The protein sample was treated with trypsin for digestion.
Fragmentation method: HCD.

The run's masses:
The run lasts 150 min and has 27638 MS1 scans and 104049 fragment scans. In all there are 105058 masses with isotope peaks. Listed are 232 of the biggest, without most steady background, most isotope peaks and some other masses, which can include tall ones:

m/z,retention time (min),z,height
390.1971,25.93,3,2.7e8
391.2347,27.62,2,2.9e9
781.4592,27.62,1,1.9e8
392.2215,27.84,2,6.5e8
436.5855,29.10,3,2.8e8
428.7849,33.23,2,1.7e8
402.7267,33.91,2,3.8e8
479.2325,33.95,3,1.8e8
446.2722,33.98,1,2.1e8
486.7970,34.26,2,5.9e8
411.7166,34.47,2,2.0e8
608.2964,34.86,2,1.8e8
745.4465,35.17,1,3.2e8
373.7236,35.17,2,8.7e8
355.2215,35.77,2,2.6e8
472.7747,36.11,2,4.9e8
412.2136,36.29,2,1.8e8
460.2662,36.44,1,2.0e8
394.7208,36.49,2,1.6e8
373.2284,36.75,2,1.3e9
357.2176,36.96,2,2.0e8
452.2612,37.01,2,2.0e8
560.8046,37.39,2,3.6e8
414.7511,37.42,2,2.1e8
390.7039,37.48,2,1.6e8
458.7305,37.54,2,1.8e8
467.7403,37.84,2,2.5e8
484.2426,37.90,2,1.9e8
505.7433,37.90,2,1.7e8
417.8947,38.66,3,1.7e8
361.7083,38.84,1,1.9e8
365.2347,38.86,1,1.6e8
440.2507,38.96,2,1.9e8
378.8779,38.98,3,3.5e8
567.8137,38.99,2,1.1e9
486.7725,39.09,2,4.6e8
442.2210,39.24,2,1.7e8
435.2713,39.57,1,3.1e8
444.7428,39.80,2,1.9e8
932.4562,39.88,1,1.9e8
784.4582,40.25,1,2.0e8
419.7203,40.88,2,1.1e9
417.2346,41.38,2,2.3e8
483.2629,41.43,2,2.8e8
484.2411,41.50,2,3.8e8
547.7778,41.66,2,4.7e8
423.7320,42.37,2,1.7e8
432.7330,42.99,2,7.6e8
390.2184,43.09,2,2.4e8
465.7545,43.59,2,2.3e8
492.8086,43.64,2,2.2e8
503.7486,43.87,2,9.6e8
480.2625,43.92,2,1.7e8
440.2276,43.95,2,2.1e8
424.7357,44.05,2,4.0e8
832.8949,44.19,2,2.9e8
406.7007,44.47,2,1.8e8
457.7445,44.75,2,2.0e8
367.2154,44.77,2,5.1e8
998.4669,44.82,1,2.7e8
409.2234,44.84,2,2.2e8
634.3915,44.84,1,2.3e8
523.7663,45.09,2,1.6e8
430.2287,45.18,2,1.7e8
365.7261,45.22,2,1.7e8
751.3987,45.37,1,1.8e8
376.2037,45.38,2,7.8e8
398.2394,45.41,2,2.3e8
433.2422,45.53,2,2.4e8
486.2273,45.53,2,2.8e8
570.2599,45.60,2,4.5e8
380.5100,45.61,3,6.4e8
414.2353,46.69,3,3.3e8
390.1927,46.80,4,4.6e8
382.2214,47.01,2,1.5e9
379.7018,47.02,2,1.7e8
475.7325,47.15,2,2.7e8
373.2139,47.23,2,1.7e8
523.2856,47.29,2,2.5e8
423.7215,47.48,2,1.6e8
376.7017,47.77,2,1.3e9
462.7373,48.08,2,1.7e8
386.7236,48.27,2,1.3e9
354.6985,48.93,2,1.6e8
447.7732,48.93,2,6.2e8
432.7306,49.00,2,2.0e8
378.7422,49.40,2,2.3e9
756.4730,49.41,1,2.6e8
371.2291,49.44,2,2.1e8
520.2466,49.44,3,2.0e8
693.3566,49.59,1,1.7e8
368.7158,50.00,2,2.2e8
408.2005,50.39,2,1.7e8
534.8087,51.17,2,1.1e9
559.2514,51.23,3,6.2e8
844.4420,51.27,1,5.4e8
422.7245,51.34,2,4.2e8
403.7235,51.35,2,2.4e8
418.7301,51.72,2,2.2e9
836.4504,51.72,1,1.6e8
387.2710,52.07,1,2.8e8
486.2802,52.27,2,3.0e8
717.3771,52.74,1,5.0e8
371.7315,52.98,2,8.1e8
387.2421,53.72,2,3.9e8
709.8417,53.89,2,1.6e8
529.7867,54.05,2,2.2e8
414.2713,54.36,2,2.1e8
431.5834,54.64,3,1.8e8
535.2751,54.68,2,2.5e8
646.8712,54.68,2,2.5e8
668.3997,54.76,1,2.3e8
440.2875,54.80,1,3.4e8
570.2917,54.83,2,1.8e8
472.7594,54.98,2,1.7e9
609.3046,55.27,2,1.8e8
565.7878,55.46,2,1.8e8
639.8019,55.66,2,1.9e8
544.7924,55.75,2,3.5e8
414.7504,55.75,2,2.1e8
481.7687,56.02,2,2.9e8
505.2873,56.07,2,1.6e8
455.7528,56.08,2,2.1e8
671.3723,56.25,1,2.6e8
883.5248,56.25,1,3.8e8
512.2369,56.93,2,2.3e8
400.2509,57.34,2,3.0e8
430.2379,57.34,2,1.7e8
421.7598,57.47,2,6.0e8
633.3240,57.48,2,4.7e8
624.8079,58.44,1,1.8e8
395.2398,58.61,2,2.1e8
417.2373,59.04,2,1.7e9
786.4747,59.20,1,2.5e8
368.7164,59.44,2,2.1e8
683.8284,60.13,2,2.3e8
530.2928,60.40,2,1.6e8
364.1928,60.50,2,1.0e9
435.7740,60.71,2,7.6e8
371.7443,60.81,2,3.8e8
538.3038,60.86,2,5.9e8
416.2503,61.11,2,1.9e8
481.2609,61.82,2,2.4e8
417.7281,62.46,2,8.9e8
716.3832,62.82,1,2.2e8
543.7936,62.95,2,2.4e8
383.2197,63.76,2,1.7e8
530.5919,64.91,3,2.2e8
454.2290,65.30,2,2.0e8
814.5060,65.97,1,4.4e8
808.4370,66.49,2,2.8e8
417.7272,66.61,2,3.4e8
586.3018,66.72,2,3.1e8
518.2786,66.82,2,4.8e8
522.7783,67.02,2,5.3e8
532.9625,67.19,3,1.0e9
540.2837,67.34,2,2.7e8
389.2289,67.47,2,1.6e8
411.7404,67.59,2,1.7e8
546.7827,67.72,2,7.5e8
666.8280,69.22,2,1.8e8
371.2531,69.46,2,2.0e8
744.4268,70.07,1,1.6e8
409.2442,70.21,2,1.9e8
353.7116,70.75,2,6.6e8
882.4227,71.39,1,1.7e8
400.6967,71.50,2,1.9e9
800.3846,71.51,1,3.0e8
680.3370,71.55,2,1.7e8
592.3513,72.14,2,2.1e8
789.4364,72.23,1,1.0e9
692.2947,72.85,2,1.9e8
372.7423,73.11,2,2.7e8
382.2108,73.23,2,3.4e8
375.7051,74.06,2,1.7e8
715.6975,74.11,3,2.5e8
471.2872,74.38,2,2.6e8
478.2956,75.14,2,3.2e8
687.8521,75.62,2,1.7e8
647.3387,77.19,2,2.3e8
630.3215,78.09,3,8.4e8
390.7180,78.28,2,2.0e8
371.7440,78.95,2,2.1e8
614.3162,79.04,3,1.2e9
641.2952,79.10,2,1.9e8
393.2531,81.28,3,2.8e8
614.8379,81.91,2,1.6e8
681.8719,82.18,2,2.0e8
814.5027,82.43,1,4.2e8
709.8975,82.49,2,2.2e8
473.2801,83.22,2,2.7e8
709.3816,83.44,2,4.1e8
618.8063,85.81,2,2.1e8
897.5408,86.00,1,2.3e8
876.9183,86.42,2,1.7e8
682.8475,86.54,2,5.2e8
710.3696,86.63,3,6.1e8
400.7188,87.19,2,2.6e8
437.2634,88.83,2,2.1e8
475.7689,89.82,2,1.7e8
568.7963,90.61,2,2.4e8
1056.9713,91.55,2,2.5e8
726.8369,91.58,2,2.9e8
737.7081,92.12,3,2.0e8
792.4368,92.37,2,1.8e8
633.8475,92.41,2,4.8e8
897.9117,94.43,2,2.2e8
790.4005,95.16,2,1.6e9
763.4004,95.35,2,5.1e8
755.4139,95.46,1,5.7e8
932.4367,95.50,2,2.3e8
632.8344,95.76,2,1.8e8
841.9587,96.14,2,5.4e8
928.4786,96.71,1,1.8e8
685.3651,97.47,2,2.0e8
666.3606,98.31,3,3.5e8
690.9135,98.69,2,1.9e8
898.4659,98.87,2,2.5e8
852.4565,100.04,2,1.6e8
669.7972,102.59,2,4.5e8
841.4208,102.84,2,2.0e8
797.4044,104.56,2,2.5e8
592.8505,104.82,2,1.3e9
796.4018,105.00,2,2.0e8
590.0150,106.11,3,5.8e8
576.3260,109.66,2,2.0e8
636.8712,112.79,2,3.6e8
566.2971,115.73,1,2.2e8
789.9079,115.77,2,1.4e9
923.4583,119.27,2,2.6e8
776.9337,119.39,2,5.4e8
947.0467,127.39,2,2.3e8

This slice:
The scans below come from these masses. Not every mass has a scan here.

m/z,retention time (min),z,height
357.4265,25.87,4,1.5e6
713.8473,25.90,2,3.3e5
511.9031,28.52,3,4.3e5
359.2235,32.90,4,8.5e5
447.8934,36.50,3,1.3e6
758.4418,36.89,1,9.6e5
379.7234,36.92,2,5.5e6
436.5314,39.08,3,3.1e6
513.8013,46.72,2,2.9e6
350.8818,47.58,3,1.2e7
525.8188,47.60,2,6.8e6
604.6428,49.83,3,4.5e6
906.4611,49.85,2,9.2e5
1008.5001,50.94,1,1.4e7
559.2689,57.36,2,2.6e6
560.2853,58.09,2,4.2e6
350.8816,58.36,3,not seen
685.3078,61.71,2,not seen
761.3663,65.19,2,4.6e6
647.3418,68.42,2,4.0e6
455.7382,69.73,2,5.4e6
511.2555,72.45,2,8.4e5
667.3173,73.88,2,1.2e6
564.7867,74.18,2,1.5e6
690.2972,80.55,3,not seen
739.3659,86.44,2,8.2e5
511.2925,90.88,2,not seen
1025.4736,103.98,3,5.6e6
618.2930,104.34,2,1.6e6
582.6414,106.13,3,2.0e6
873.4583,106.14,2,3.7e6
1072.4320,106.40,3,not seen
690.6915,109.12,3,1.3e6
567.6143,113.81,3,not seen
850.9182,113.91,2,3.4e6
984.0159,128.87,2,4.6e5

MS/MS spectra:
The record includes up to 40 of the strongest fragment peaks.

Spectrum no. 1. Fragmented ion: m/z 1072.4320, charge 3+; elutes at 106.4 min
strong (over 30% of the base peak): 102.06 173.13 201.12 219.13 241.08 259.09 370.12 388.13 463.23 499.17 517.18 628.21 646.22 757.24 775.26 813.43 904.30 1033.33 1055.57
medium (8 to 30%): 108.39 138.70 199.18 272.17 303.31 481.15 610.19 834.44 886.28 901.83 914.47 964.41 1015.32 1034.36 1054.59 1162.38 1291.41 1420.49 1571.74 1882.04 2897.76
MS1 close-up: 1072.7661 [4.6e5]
Annotation: 102.06: a1; 201.12: y2-H2O; 219.13: y2; 241.08: b2-H2O; 259.09: b2; 370.12: b3-H2O; 388.13: b3; 463.23: int(PLHD); 499.17: b4-H2O; 517.18: b4; 628.21: b5-H2O; 646.22: b5; 757.24: b6-H2O; 775.26: b6; 886.28: b7-H2O; 904.30: b7; 1015.32: b8-H2O; 1033.33: b8; 1162.38: b9; 1291.41: b10; 1420.49: b11
Candidate sequences: {"EEEEEEEEEEEEEEEETPLHDPIASIS": "90%"}

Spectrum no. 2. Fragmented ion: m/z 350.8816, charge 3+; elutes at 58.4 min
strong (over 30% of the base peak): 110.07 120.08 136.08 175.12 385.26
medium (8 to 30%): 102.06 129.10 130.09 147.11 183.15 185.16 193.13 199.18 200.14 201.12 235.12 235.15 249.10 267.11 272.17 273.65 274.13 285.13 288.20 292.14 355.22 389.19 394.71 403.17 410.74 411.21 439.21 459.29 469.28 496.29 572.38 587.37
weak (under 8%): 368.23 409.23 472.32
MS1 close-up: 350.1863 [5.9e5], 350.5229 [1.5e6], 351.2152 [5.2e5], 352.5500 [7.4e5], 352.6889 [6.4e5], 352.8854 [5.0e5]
Annotation: 102.06: imm E; 110.07: imm H; 129.10: y1-H2O; 130.09: y1-NH3; 147.11: y1; 185.16: a2; 200.14: y2-H2O; 201.12: y2-NH3; 355.22: y6^2; 410.74: y7-H2O^2; 459.29: y4; 469.28: y8^2; 572.38: y5
Candidate sequences: {"LVEHIIQAK": "99%"}

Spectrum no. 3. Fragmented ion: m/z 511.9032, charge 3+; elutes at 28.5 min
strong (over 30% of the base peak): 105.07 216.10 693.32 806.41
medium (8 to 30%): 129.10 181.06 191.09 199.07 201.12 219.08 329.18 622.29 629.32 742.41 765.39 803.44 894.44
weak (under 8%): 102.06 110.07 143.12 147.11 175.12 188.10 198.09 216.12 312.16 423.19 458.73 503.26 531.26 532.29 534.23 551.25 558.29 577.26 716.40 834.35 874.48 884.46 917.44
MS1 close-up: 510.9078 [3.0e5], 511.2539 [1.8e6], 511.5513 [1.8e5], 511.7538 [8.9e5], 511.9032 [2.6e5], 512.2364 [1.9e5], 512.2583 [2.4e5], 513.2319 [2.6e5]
Annotation: 102.06: imm E; 129.10: y1-H2O; 147.11: y1; 201.12: a2; 329.18: y3-H2O; 531.26: y9^2; 834.35: y7
Candidate sequences: {"VEDEVKDQDEEAK": "75%", "anything else": "25%"}

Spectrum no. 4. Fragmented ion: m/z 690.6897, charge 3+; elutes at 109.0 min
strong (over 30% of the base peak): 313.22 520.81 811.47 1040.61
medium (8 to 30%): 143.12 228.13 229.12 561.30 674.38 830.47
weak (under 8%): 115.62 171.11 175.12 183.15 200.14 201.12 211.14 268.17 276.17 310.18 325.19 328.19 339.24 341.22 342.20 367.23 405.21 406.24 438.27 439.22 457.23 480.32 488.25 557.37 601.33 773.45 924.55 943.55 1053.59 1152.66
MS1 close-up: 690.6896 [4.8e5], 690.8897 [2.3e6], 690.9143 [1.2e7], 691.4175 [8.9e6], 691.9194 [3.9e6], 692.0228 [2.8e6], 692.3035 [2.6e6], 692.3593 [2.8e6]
Annotation: 557.37: y5; 773.45: y7-H2O
Candidate sequences: {"DELLHVQDTPMYAPISLK": "60%", "anything else": "40%"}

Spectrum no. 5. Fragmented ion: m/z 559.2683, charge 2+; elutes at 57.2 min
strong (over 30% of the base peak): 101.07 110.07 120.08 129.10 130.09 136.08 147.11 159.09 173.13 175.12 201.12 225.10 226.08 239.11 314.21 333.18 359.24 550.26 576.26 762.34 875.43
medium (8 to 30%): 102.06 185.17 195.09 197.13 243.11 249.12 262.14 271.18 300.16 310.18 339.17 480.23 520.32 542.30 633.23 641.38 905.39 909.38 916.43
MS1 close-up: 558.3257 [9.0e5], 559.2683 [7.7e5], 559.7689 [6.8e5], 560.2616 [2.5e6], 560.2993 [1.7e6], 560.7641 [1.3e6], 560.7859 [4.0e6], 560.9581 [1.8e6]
Annotation: 101.07: a1; 102.06: imm E; 129.10: y1-H2O; 130.09: y1-NH3; 147.11: y1; 159.09: imm W; 225.10: b2-H2O; 226.08: b2-NH3; 243.11: b2; 262.14: y2; 333.18: y3; 339.17: b3-NH3; 550.26: precursor-H2O^2; 576.26: y5; 762.34: y6; 875.43: y7
Candidate sequences: {"QNLWNEADK": "99%"}

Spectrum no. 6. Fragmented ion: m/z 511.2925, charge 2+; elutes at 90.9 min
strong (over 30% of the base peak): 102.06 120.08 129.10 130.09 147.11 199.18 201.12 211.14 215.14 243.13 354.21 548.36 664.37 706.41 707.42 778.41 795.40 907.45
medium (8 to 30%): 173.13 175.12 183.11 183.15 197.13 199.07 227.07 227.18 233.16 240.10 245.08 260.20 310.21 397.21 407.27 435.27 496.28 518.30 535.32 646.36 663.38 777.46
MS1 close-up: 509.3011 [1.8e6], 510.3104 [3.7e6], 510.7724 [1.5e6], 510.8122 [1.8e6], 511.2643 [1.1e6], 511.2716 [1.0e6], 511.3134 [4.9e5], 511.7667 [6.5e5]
Annotation: no assignments
Candidate sequences: unidentified
Seems to contain ions of: IEDDLLFR/2 at m/z 510.77, with 175.12: y1; 243.13: b2; 435.27: y3; 548.36: y4; 663.38: y5; 778.41: y6; 907.45: y7

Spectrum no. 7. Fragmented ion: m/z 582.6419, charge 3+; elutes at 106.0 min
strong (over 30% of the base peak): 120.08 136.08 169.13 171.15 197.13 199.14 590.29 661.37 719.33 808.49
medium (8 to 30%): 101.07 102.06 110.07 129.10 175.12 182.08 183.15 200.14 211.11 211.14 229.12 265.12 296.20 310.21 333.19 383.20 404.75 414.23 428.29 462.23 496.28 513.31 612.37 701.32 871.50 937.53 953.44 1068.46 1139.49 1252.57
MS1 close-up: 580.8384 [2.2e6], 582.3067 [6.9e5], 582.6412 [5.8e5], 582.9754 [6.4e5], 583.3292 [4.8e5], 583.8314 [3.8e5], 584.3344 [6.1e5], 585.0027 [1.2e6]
Annotation: 101.07: imm Q; 102.06: imm E; 120.08: imm F; 169.13: int(VP-CO); 171.15: a2; 175.12: y1; 197.13: int(VP); 199.14: b2; 296.20: int(VVP); 310.21: int(PVL); 333.19: y3; 462.23: y4; 496.28: int(PVLAD); 590.29: y5; 701.32: y6-H2O; 719.33: y6; 953.44: y8; 1068.46: y9; 1139.49: y10; 1252.57: y11
Candidate sequences: {"VVVPVLADSFEQEASR": "99%"}

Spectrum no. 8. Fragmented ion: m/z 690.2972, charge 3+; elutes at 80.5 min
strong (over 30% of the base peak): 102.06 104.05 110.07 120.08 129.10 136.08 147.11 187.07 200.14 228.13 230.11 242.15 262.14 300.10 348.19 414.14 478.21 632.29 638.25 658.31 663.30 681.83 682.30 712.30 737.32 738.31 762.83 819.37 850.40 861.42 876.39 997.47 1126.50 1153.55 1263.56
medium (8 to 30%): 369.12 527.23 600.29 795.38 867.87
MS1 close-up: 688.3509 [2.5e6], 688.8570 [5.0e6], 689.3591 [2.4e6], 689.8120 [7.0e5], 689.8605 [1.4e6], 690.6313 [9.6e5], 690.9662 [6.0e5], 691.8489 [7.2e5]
Annotation: 102.06: a1; 104.05: imm M; 110.07: imm H; 120.08: imm F; 129.10: y1-H2O; 147.11: y1; 187.07: b2; 200.14: int(NL-CO); 228.13: int(NL); 262.14: y2; 300.10: b3-H2O; 414.14: b4-H2O; 478.21: y4; 527.23: b5-H2O; 632.29: y10^2; 638.25: y5; 712.30: y11^2; 737.32: y6; 762.83: y12^2; 819.37: y13^2; 850.40: y7; 867.87: y14-NH3^2; 876.39: y14^2; 997.47: y8; 1126.50: y9; 1263.56: y10
Candidate sequences: {"EGMNLTC(+57.02)HEFIVC(+57.02)SEDK": "99%"}

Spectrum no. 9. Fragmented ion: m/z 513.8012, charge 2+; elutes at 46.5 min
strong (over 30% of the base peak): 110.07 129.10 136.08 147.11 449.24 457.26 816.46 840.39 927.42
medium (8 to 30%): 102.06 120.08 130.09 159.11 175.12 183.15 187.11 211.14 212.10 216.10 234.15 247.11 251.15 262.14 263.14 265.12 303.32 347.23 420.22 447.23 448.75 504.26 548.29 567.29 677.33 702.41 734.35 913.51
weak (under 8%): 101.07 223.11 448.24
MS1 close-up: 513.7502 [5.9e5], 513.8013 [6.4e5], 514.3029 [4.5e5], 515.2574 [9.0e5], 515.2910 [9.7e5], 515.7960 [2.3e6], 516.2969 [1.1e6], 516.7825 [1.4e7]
Annotation: 101.07: imm Q; 129.10: y1-H2O; 130.09: y1-NH3; 147.11: y1; 183.15: a2; 211.14: b2; 234.15: y2; 347.23: y3; 448.75: y8-NH3^2; 457.26: y8^2; 567.29: int(PNQQV); 702.41: y6; 816.46: y7; 913.51: y8
Candidate sequences: {"IPNQQVLSK": "99%"}

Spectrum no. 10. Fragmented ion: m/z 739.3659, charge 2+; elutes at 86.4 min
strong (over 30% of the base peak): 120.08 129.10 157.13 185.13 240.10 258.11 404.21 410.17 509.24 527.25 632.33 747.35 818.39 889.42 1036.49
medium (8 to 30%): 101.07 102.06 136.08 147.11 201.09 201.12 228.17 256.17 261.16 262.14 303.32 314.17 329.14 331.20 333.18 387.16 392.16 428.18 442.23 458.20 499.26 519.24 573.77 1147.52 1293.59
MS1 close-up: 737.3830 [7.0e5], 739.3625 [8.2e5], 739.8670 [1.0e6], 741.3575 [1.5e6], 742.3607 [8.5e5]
Annotation: 101.07: imm Q; 102.06: imm E; 120.08: imm F; 129.10: y1-H2O; 147.11: y1; 157.13: a2; 185.13: b2; 201.09: int(AE); 240.10: int(EQ-H2O); 258.11: int(EQ); 262.14: y2; 314.17: b3; 329.14: int(AEQ); 333.18: y3; 404.21: y4; 442.23: b4; 519.24: y5; 573.77: y11-H2O^2; 632.33: y6; 747.35: y7; 818.39: y8; 889.42: y9; 1036.49: y10; 1147.52: y11-NH3; 1293.59: y12
Candidate sequences: {"LAEQFAADLDAADK": "99%"}

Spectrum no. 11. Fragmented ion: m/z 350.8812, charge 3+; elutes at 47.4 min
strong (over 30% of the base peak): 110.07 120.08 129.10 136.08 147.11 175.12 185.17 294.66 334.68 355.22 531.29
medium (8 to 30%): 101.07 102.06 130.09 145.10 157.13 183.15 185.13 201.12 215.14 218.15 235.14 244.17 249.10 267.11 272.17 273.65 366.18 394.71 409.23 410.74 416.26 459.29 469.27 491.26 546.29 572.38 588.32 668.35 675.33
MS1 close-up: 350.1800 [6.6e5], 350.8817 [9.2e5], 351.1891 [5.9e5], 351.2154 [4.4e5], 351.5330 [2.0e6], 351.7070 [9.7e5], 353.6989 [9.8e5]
The same precursor as scan 2, but 11 min earlier. The peaks in common include scan 2's y1, y4, y5, y6^2 and y8^2.
Annotation: 101.07: imm Q; 102.06: imm E; 110.07: imm H; 129.10: y1-H2O; 130.09: y1-NH3; 147.11: y1; 185.17: a2; 201.12: y2-NH3; 218.15: y2; 355.22: y6^2; 366.18: int(VEH); 410.74: y7-H2O^2; 459.29: y4; 469.27: y8^2; 572.38: y5
Candidate sequences: {"LVEHIIQAK": "99%"}

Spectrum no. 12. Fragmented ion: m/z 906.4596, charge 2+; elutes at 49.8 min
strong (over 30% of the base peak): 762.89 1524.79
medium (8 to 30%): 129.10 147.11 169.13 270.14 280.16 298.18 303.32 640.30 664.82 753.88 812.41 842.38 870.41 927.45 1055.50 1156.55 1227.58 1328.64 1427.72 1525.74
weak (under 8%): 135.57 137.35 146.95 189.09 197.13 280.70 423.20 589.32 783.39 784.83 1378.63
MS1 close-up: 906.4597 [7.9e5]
Annotation: 129.10: y1-H2O; 147.11: y1; 169.13: int(VP-CO); 189.09: b2; 197.13: int(VP); 270.14: b3-H2O; 280.16: int(PVT-H2O); 298.18: int(PVT); 589.32: y5; 664.82: y13^2; 753.88: y15-H2O^2; 762.89: y15^2; 783.39: y7; 812.41: y16^2; 870.41: y8; 927.45: y9; 1055.50: y10; 1156.55: y11; 1227.58: y12; 1328.64: y13; 1427.72: y14; 1524.79: y15
Candidate sequences: {"TSVPVTATQGSGHEDVVK": "99%"}

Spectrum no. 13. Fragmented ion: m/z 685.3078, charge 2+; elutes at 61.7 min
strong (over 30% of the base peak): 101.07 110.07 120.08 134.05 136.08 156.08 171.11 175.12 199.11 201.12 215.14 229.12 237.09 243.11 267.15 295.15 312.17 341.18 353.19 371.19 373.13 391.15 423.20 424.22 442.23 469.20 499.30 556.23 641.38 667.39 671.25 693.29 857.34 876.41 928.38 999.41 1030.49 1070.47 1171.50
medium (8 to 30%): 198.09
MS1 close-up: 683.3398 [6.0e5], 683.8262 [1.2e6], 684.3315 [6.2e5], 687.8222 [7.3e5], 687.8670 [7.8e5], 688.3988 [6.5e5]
Annotation: no assignments
Candidate sequences: none found

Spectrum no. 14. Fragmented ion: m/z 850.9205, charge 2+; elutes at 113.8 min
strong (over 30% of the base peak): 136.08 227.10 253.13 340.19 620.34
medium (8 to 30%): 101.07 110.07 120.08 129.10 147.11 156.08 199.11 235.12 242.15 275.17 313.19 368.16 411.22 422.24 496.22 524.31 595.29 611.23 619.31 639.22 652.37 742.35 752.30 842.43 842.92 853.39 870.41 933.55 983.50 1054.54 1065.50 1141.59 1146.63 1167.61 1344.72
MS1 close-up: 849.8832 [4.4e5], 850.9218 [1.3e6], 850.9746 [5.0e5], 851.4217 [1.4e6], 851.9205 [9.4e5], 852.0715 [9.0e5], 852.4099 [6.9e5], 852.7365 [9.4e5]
Annotation: 101.07: imm Q; 110.07: imm H; 120.08: imm F; 136.08: imm Y; 156.08: y1; 199.11: int(PE-CO); 227.10: int(PE); 235.12: y2-H2O; 242.15: int(LQ); 253.13: y2; 313.19: int(ALQ); 340.19: int(PEI); 368.16: y3; 411.22: int(PEIA); 496.22: y4; 524.31: int(PEIAL); 595.29: y5; 652.37: int(PEIALQ); 742.35: y6; 853.39: y7-NH3; 870.41: y7; 983.50: y8; 1054.54: y9; 1167.61: y10
Candidate sequences: {"SGYPEIALQFVQDPH": "99%"}

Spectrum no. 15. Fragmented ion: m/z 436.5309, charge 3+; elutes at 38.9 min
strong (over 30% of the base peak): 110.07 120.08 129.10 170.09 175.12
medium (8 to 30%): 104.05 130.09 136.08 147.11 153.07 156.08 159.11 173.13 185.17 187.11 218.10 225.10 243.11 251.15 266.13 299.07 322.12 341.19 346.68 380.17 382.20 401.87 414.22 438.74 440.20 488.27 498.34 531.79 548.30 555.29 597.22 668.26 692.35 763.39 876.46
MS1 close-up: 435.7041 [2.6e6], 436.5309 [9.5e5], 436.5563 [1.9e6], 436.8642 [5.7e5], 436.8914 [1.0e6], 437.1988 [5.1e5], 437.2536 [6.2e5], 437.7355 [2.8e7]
Annotation: 110.07: imm H; 120.08: imm F; 156.08: y1; 225.10: y2-H2O; 243.11: y2; 266.13: b2; 380.17: y3; 597.22: b5; 668.26: b6
Candidate sequences: {"HQDTDAFLHSH": "99%"}

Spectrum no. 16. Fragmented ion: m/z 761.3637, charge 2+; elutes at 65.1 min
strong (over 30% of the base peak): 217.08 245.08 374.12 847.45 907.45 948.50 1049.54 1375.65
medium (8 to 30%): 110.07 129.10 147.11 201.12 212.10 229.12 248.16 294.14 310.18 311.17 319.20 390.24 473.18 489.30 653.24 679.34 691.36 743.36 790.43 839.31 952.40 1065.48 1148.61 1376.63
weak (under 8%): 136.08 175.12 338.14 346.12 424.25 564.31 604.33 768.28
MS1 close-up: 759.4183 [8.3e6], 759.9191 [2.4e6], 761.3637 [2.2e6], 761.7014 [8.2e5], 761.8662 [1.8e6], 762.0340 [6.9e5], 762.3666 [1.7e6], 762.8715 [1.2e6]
Annotation: 129.10: y1-H2O; 147.11: y1; 201.12: int(VT); 217.08: a2; 229.12: int(EV); 245.08: b2; 248.16: y2; 319.20: y3; 346.12: a3; 374.12: b3; 390.24: y4; 473.18: b4; 489.30: y5; 604.33: y6; 691.36: y7; 790.43: y8; 847.45: y9; 948.50: y10; 1049.54: y11; 1148.61: y12
Candidate sequences: {"DEEVTTGVSDVAATK": "99%"}

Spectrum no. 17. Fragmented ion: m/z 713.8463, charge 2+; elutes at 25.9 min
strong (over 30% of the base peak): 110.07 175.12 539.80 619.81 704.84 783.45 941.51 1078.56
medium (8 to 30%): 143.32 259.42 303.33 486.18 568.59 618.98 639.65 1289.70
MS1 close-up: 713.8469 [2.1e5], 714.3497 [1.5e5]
Annotation: 110.07: imm H; 175.12: y1; 486.18: b4; 539.80: y10^2; 619.81: y11^2; 704.84: precursor-H2O^2; 783.45: y7; 941.51: y9; 1078.56: y10
Candidate sequences: {"STC(+57.02)HGTGTTVHIR": "90%"}

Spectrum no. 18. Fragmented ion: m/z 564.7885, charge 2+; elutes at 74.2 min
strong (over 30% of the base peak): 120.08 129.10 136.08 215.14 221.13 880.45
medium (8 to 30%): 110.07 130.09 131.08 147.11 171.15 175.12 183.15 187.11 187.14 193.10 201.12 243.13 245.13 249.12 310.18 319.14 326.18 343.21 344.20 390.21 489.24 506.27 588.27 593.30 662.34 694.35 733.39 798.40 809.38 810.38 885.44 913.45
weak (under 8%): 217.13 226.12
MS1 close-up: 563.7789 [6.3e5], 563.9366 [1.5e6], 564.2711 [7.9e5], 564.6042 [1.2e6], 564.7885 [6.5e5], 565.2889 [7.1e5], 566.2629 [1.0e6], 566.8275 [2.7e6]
Annotation: 129.10: y1-H2O; 130.09: y1-NH3; 136.08: imm Y; 147.11: y1; 215.14: a2; 243.13: b2; 310.18: y2; 489.24: int(PLYD); 588.27: y4; 798.40: y6; 885.44: y7
Candidate sequences: {"LESPLYDYK selected as M+1": "80%", "anything else": "20%"}

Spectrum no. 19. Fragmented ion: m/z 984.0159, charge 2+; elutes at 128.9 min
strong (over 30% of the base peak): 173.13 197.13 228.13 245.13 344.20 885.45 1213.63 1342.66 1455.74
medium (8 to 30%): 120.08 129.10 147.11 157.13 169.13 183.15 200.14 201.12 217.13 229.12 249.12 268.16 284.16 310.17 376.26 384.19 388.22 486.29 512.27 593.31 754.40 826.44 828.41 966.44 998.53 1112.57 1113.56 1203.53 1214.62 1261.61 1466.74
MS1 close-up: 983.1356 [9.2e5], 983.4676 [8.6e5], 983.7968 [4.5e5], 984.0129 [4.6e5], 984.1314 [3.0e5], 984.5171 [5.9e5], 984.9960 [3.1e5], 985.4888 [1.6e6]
Annotation: 120.08: imm F; 201.12: a2; 229.12: b2; 284.16: int(SPV); 512.27: b5; 754.40: b7; 826.44: y14^2; 828.41: y6; 885.45: y7; 998.53: y8; 1112.57: y9; 1213.63: y10; 1342.66: y11; 1455.74: y12
Candidate sequences: {"DISPVIETNIGFIETYR": "99%"}

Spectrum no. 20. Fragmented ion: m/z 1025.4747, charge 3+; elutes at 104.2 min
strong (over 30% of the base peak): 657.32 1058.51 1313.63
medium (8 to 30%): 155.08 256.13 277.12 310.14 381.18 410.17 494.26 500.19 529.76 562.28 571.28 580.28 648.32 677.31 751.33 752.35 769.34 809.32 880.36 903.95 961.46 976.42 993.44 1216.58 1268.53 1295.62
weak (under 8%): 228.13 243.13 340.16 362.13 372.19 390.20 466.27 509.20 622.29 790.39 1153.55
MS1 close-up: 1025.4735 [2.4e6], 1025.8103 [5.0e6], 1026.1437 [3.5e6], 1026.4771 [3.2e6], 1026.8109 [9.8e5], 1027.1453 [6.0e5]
Annotation: 155.08: int(PG); 228.13: int(NL); 243.13: int(LE); 256.13: int(PGT); 277.12: b2; 310.14: int(PPD); 340.16: int(PQN); 372.19: b3-H2O; 381.18: int(PPDA); 390.20: b3; 494.26: int(PPDAL); 500.19: int(PQNC(+57.02)); 529.76: y10^2; 562.28: y5; 571.28: y11-H2O^2; 580.28: y11^2; 648.32: y13-H2O^2; 657.32: y13^2; 677.31: y6; 751.33: b6-H2O; 769.34: b6; 790.39: y7; 903.95: y18^2; 961.46: y9; 1058.51: y10; 1153.55: y22^2; 1216.58: y12; 1268.53: b10; 1295.62: y13-H2O; 1313.63: y13
Candidate sequences: {"EFLESYPQNC(+57.02)PPDALPGTPGNLDSAQEK": "90%"}

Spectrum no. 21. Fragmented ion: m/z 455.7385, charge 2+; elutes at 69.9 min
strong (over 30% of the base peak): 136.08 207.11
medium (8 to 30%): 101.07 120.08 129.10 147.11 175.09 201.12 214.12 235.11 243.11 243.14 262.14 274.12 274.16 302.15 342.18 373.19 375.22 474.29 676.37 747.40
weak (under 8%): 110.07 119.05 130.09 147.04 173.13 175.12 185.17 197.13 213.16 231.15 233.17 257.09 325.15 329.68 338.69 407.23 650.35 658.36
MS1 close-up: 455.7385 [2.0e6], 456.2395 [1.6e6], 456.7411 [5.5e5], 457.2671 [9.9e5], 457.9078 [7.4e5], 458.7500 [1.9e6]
Annotation: no assignments
Candidate sequences: no peptide assigned

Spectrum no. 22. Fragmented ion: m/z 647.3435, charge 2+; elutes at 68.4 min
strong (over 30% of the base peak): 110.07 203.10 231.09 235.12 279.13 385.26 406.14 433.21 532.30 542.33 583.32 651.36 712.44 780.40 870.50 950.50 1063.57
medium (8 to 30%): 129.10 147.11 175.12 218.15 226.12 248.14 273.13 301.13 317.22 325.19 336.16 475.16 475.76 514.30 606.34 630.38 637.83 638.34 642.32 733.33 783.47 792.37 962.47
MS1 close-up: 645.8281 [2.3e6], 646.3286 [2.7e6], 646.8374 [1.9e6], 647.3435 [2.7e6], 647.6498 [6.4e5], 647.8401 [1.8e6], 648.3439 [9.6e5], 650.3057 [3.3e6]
Annotation: 110.07: imm H; 175.12: y1; 203.10: a2; 231.09: b2; 385.26: y3; 475.76: y8^2; 532.30: y9^2; 638.34: precursor-H2O^2; 651.36: y5; 950.50: y8
Candidate sequences: {"TELGLEHEPLR": "99%"}

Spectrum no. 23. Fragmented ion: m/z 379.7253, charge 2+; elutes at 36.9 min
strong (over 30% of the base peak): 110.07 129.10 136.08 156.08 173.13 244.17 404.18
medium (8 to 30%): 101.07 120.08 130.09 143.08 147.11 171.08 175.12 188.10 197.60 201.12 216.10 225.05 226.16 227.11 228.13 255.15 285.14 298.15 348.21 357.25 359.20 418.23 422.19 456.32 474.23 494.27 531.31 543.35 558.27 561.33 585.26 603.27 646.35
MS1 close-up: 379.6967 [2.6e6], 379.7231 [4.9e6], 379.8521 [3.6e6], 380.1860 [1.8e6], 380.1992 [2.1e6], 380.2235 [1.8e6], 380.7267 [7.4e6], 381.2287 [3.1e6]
Annotation: 129.10: y1-H2O; 130.09: y1-NH3; 147.11: y1; 188.10: a2; 216.10: b2; 226.16: y2-H2O; 244.17: y2; 357.25: y3; 456.32: y4; 543.35: y5
Candidate sequences: {"NTSVLPK": "95%"}

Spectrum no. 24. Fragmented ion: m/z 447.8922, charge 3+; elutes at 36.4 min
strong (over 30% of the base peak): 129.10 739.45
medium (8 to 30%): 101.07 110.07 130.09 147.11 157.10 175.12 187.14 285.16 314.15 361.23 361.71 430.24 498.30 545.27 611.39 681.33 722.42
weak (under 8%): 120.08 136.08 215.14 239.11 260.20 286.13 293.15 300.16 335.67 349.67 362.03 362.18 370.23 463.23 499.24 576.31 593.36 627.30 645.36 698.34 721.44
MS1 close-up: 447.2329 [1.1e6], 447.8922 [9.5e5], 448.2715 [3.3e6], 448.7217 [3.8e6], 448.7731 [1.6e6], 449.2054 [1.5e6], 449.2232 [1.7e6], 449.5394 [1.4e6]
Annotation: 101.07: imm Q; 110.07: imm H; 175.12: y1; 314.15: b5^2; 349.67: b6^2; 362.18: b3; 430.24: y4; 499.24: b4; 545.27: y5; 627.30: b5; 698.34: b6
Candidate sequences: {"(-17.03)-QLHHQAVDSPAR": "99%"}

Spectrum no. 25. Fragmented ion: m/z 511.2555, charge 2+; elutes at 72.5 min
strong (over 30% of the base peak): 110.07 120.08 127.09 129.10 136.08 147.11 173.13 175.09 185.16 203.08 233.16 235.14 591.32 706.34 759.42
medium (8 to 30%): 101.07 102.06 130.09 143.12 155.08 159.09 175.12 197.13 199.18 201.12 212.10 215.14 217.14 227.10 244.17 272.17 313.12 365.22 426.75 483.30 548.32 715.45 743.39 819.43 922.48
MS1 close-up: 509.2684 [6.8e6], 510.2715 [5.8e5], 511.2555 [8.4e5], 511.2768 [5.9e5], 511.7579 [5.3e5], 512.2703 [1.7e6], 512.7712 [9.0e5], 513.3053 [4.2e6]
Annotation: 102.06: imm E; 120.08: imm F; 129.10: y1-H2O; 130.09: y1-NH3; 147.11: y1; 175.09: a2; 201.12: y2-NH3; 203.08: b2; 365.22: y3; 591.32: y5; 706.34: y6; 819.43: y7
Candidate sequences: {"AMIDPEFAK": "99%"}

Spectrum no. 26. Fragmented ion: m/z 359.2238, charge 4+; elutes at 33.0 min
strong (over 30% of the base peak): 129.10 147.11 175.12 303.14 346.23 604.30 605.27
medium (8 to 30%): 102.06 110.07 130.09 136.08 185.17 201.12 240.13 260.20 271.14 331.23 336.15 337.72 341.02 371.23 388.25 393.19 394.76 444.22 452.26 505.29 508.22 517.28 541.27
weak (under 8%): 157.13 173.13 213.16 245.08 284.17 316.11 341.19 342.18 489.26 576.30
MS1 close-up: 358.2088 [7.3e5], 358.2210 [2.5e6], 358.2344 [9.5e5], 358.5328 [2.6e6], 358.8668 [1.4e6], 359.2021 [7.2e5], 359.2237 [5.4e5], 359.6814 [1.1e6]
Annotation: 110.07: imm H; 129.10: y1-H2O; 130.09: y1-NH3; 147.11: y1; 284.17: y2; 337.72: b6-NH3^2; 346.23: b6^2; 394.76: b7^2; 452.26: y4
Candidate sequences: {"KPVLRPPPPPAHK": "85%", "anything else": "15%"}

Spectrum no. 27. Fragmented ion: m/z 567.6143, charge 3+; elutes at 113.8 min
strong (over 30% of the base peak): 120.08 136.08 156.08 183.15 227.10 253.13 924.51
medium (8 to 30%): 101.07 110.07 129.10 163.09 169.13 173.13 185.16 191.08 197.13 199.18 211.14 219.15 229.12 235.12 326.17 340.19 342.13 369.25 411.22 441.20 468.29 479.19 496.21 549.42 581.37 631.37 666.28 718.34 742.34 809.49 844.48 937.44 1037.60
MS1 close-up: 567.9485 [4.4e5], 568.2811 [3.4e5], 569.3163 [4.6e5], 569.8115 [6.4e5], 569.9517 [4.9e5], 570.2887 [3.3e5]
Same neutral mass as scan 14, at another charge and at about the same time. Shared peaks include that scan's y1, y2, y4 and y6.
Annotation: 101.07: imm Q; 110.07: imm H; 120.08: imm F; 136.08: imm Y; 156.08: y1; 227.10: int(PE); 235.12: y2-H2O; 253.13: y2; 340.19: int(PEI); 411.22: int(PEIA); 479.19: y4-NH3; 496.21: y4; 718.34: b7; 742.34: y6
Candidate sequences: {"SGYPEIALQFVQDPH": "90%"}

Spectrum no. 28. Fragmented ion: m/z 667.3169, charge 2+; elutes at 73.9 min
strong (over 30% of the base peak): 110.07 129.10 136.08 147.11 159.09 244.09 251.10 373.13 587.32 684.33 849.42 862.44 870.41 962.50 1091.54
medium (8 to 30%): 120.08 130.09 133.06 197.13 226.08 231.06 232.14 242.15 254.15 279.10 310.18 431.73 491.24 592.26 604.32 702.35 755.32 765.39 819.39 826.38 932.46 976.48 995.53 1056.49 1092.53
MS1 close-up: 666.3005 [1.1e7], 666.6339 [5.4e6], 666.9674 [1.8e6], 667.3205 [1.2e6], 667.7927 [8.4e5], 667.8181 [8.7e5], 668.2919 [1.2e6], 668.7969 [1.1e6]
Annotation: no assignments
Candidate sequences: no reliable match

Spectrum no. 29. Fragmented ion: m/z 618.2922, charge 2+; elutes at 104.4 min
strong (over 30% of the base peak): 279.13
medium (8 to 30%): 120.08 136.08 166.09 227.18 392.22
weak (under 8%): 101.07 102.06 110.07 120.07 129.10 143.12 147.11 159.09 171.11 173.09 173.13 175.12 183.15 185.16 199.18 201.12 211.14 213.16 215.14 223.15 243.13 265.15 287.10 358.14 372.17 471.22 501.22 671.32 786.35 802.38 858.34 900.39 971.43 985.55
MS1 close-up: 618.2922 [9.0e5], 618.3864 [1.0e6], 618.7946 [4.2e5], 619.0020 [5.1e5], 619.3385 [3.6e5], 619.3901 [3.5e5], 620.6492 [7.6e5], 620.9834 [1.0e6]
Annotation: 102.06: imm E; 120.08: imm F; 166.09: y1; 215.14: a2; 243.13: b2; 265.15: y2; 358.14: int(GDNA); 372.17: b3; 501.22: b4; 671.32: b6; 786.35: b7; 900.39: b8; 971.43: b9
Candidate sequences: {"IEEELGDNAVF": "99%"}

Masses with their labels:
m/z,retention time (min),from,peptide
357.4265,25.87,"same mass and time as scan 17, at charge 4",STC(+57.02)HGTGTTVHIR
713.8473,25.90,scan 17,STC(+57.02)HGTGTTVHIR
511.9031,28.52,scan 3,VEDEVKDQDEEAK (uncertain)
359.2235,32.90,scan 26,KPVLRPPPPPAHK
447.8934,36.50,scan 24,(-17.03)-QLHHQAVDSPAR
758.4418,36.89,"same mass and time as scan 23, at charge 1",NTSVLPK
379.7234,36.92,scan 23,NTSVLPK
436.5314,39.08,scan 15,HQDTDAFLHSH
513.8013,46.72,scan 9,IPNQQVLSK
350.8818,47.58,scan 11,LVEHIIQAK
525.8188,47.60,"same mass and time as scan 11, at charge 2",LVEHIIQAK
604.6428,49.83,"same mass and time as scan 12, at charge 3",TSVPVTATQGSGHEDVVK
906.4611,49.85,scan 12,TSVPVTATQGSGHEDVVK
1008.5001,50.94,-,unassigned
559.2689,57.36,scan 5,QNLWNEADK
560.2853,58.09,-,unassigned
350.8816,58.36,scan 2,LVEHIIQAK
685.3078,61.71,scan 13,unassigned
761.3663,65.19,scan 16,DEEVTTGVSDVAATK
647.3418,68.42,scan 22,TELGLEHEPLR
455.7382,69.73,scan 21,unassigned
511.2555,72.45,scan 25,AMIDPEFAK
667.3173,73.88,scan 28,unassigned
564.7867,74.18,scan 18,LESPLYDYK selected as M+1 (uncertain)
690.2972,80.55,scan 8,EGMNLTC(+57.02)HEFIVC(+57.02)SEDK
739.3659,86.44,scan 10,LAEQFAADLDAADK
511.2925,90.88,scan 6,unassigned
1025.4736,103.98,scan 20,EFLESYPQNC(+57.02)PPDALPGTPGNLDSAQEK
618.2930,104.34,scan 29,IEEELGDNAVF
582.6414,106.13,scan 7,VVVPVLADSFEQEASR
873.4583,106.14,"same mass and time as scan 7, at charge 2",VVVPVLADSFEQEASR
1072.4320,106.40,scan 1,EEEEEEEEEEEEEEEETPLHDPIASIS
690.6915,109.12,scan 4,DELLHVQDTPMYAPISLK (uncertain)
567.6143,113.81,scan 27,SGYPEIALQFVQDPH
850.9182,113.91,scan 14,SGYPEIALQFVQDPH
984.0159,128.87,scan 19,DISPVIETNIGFIETYR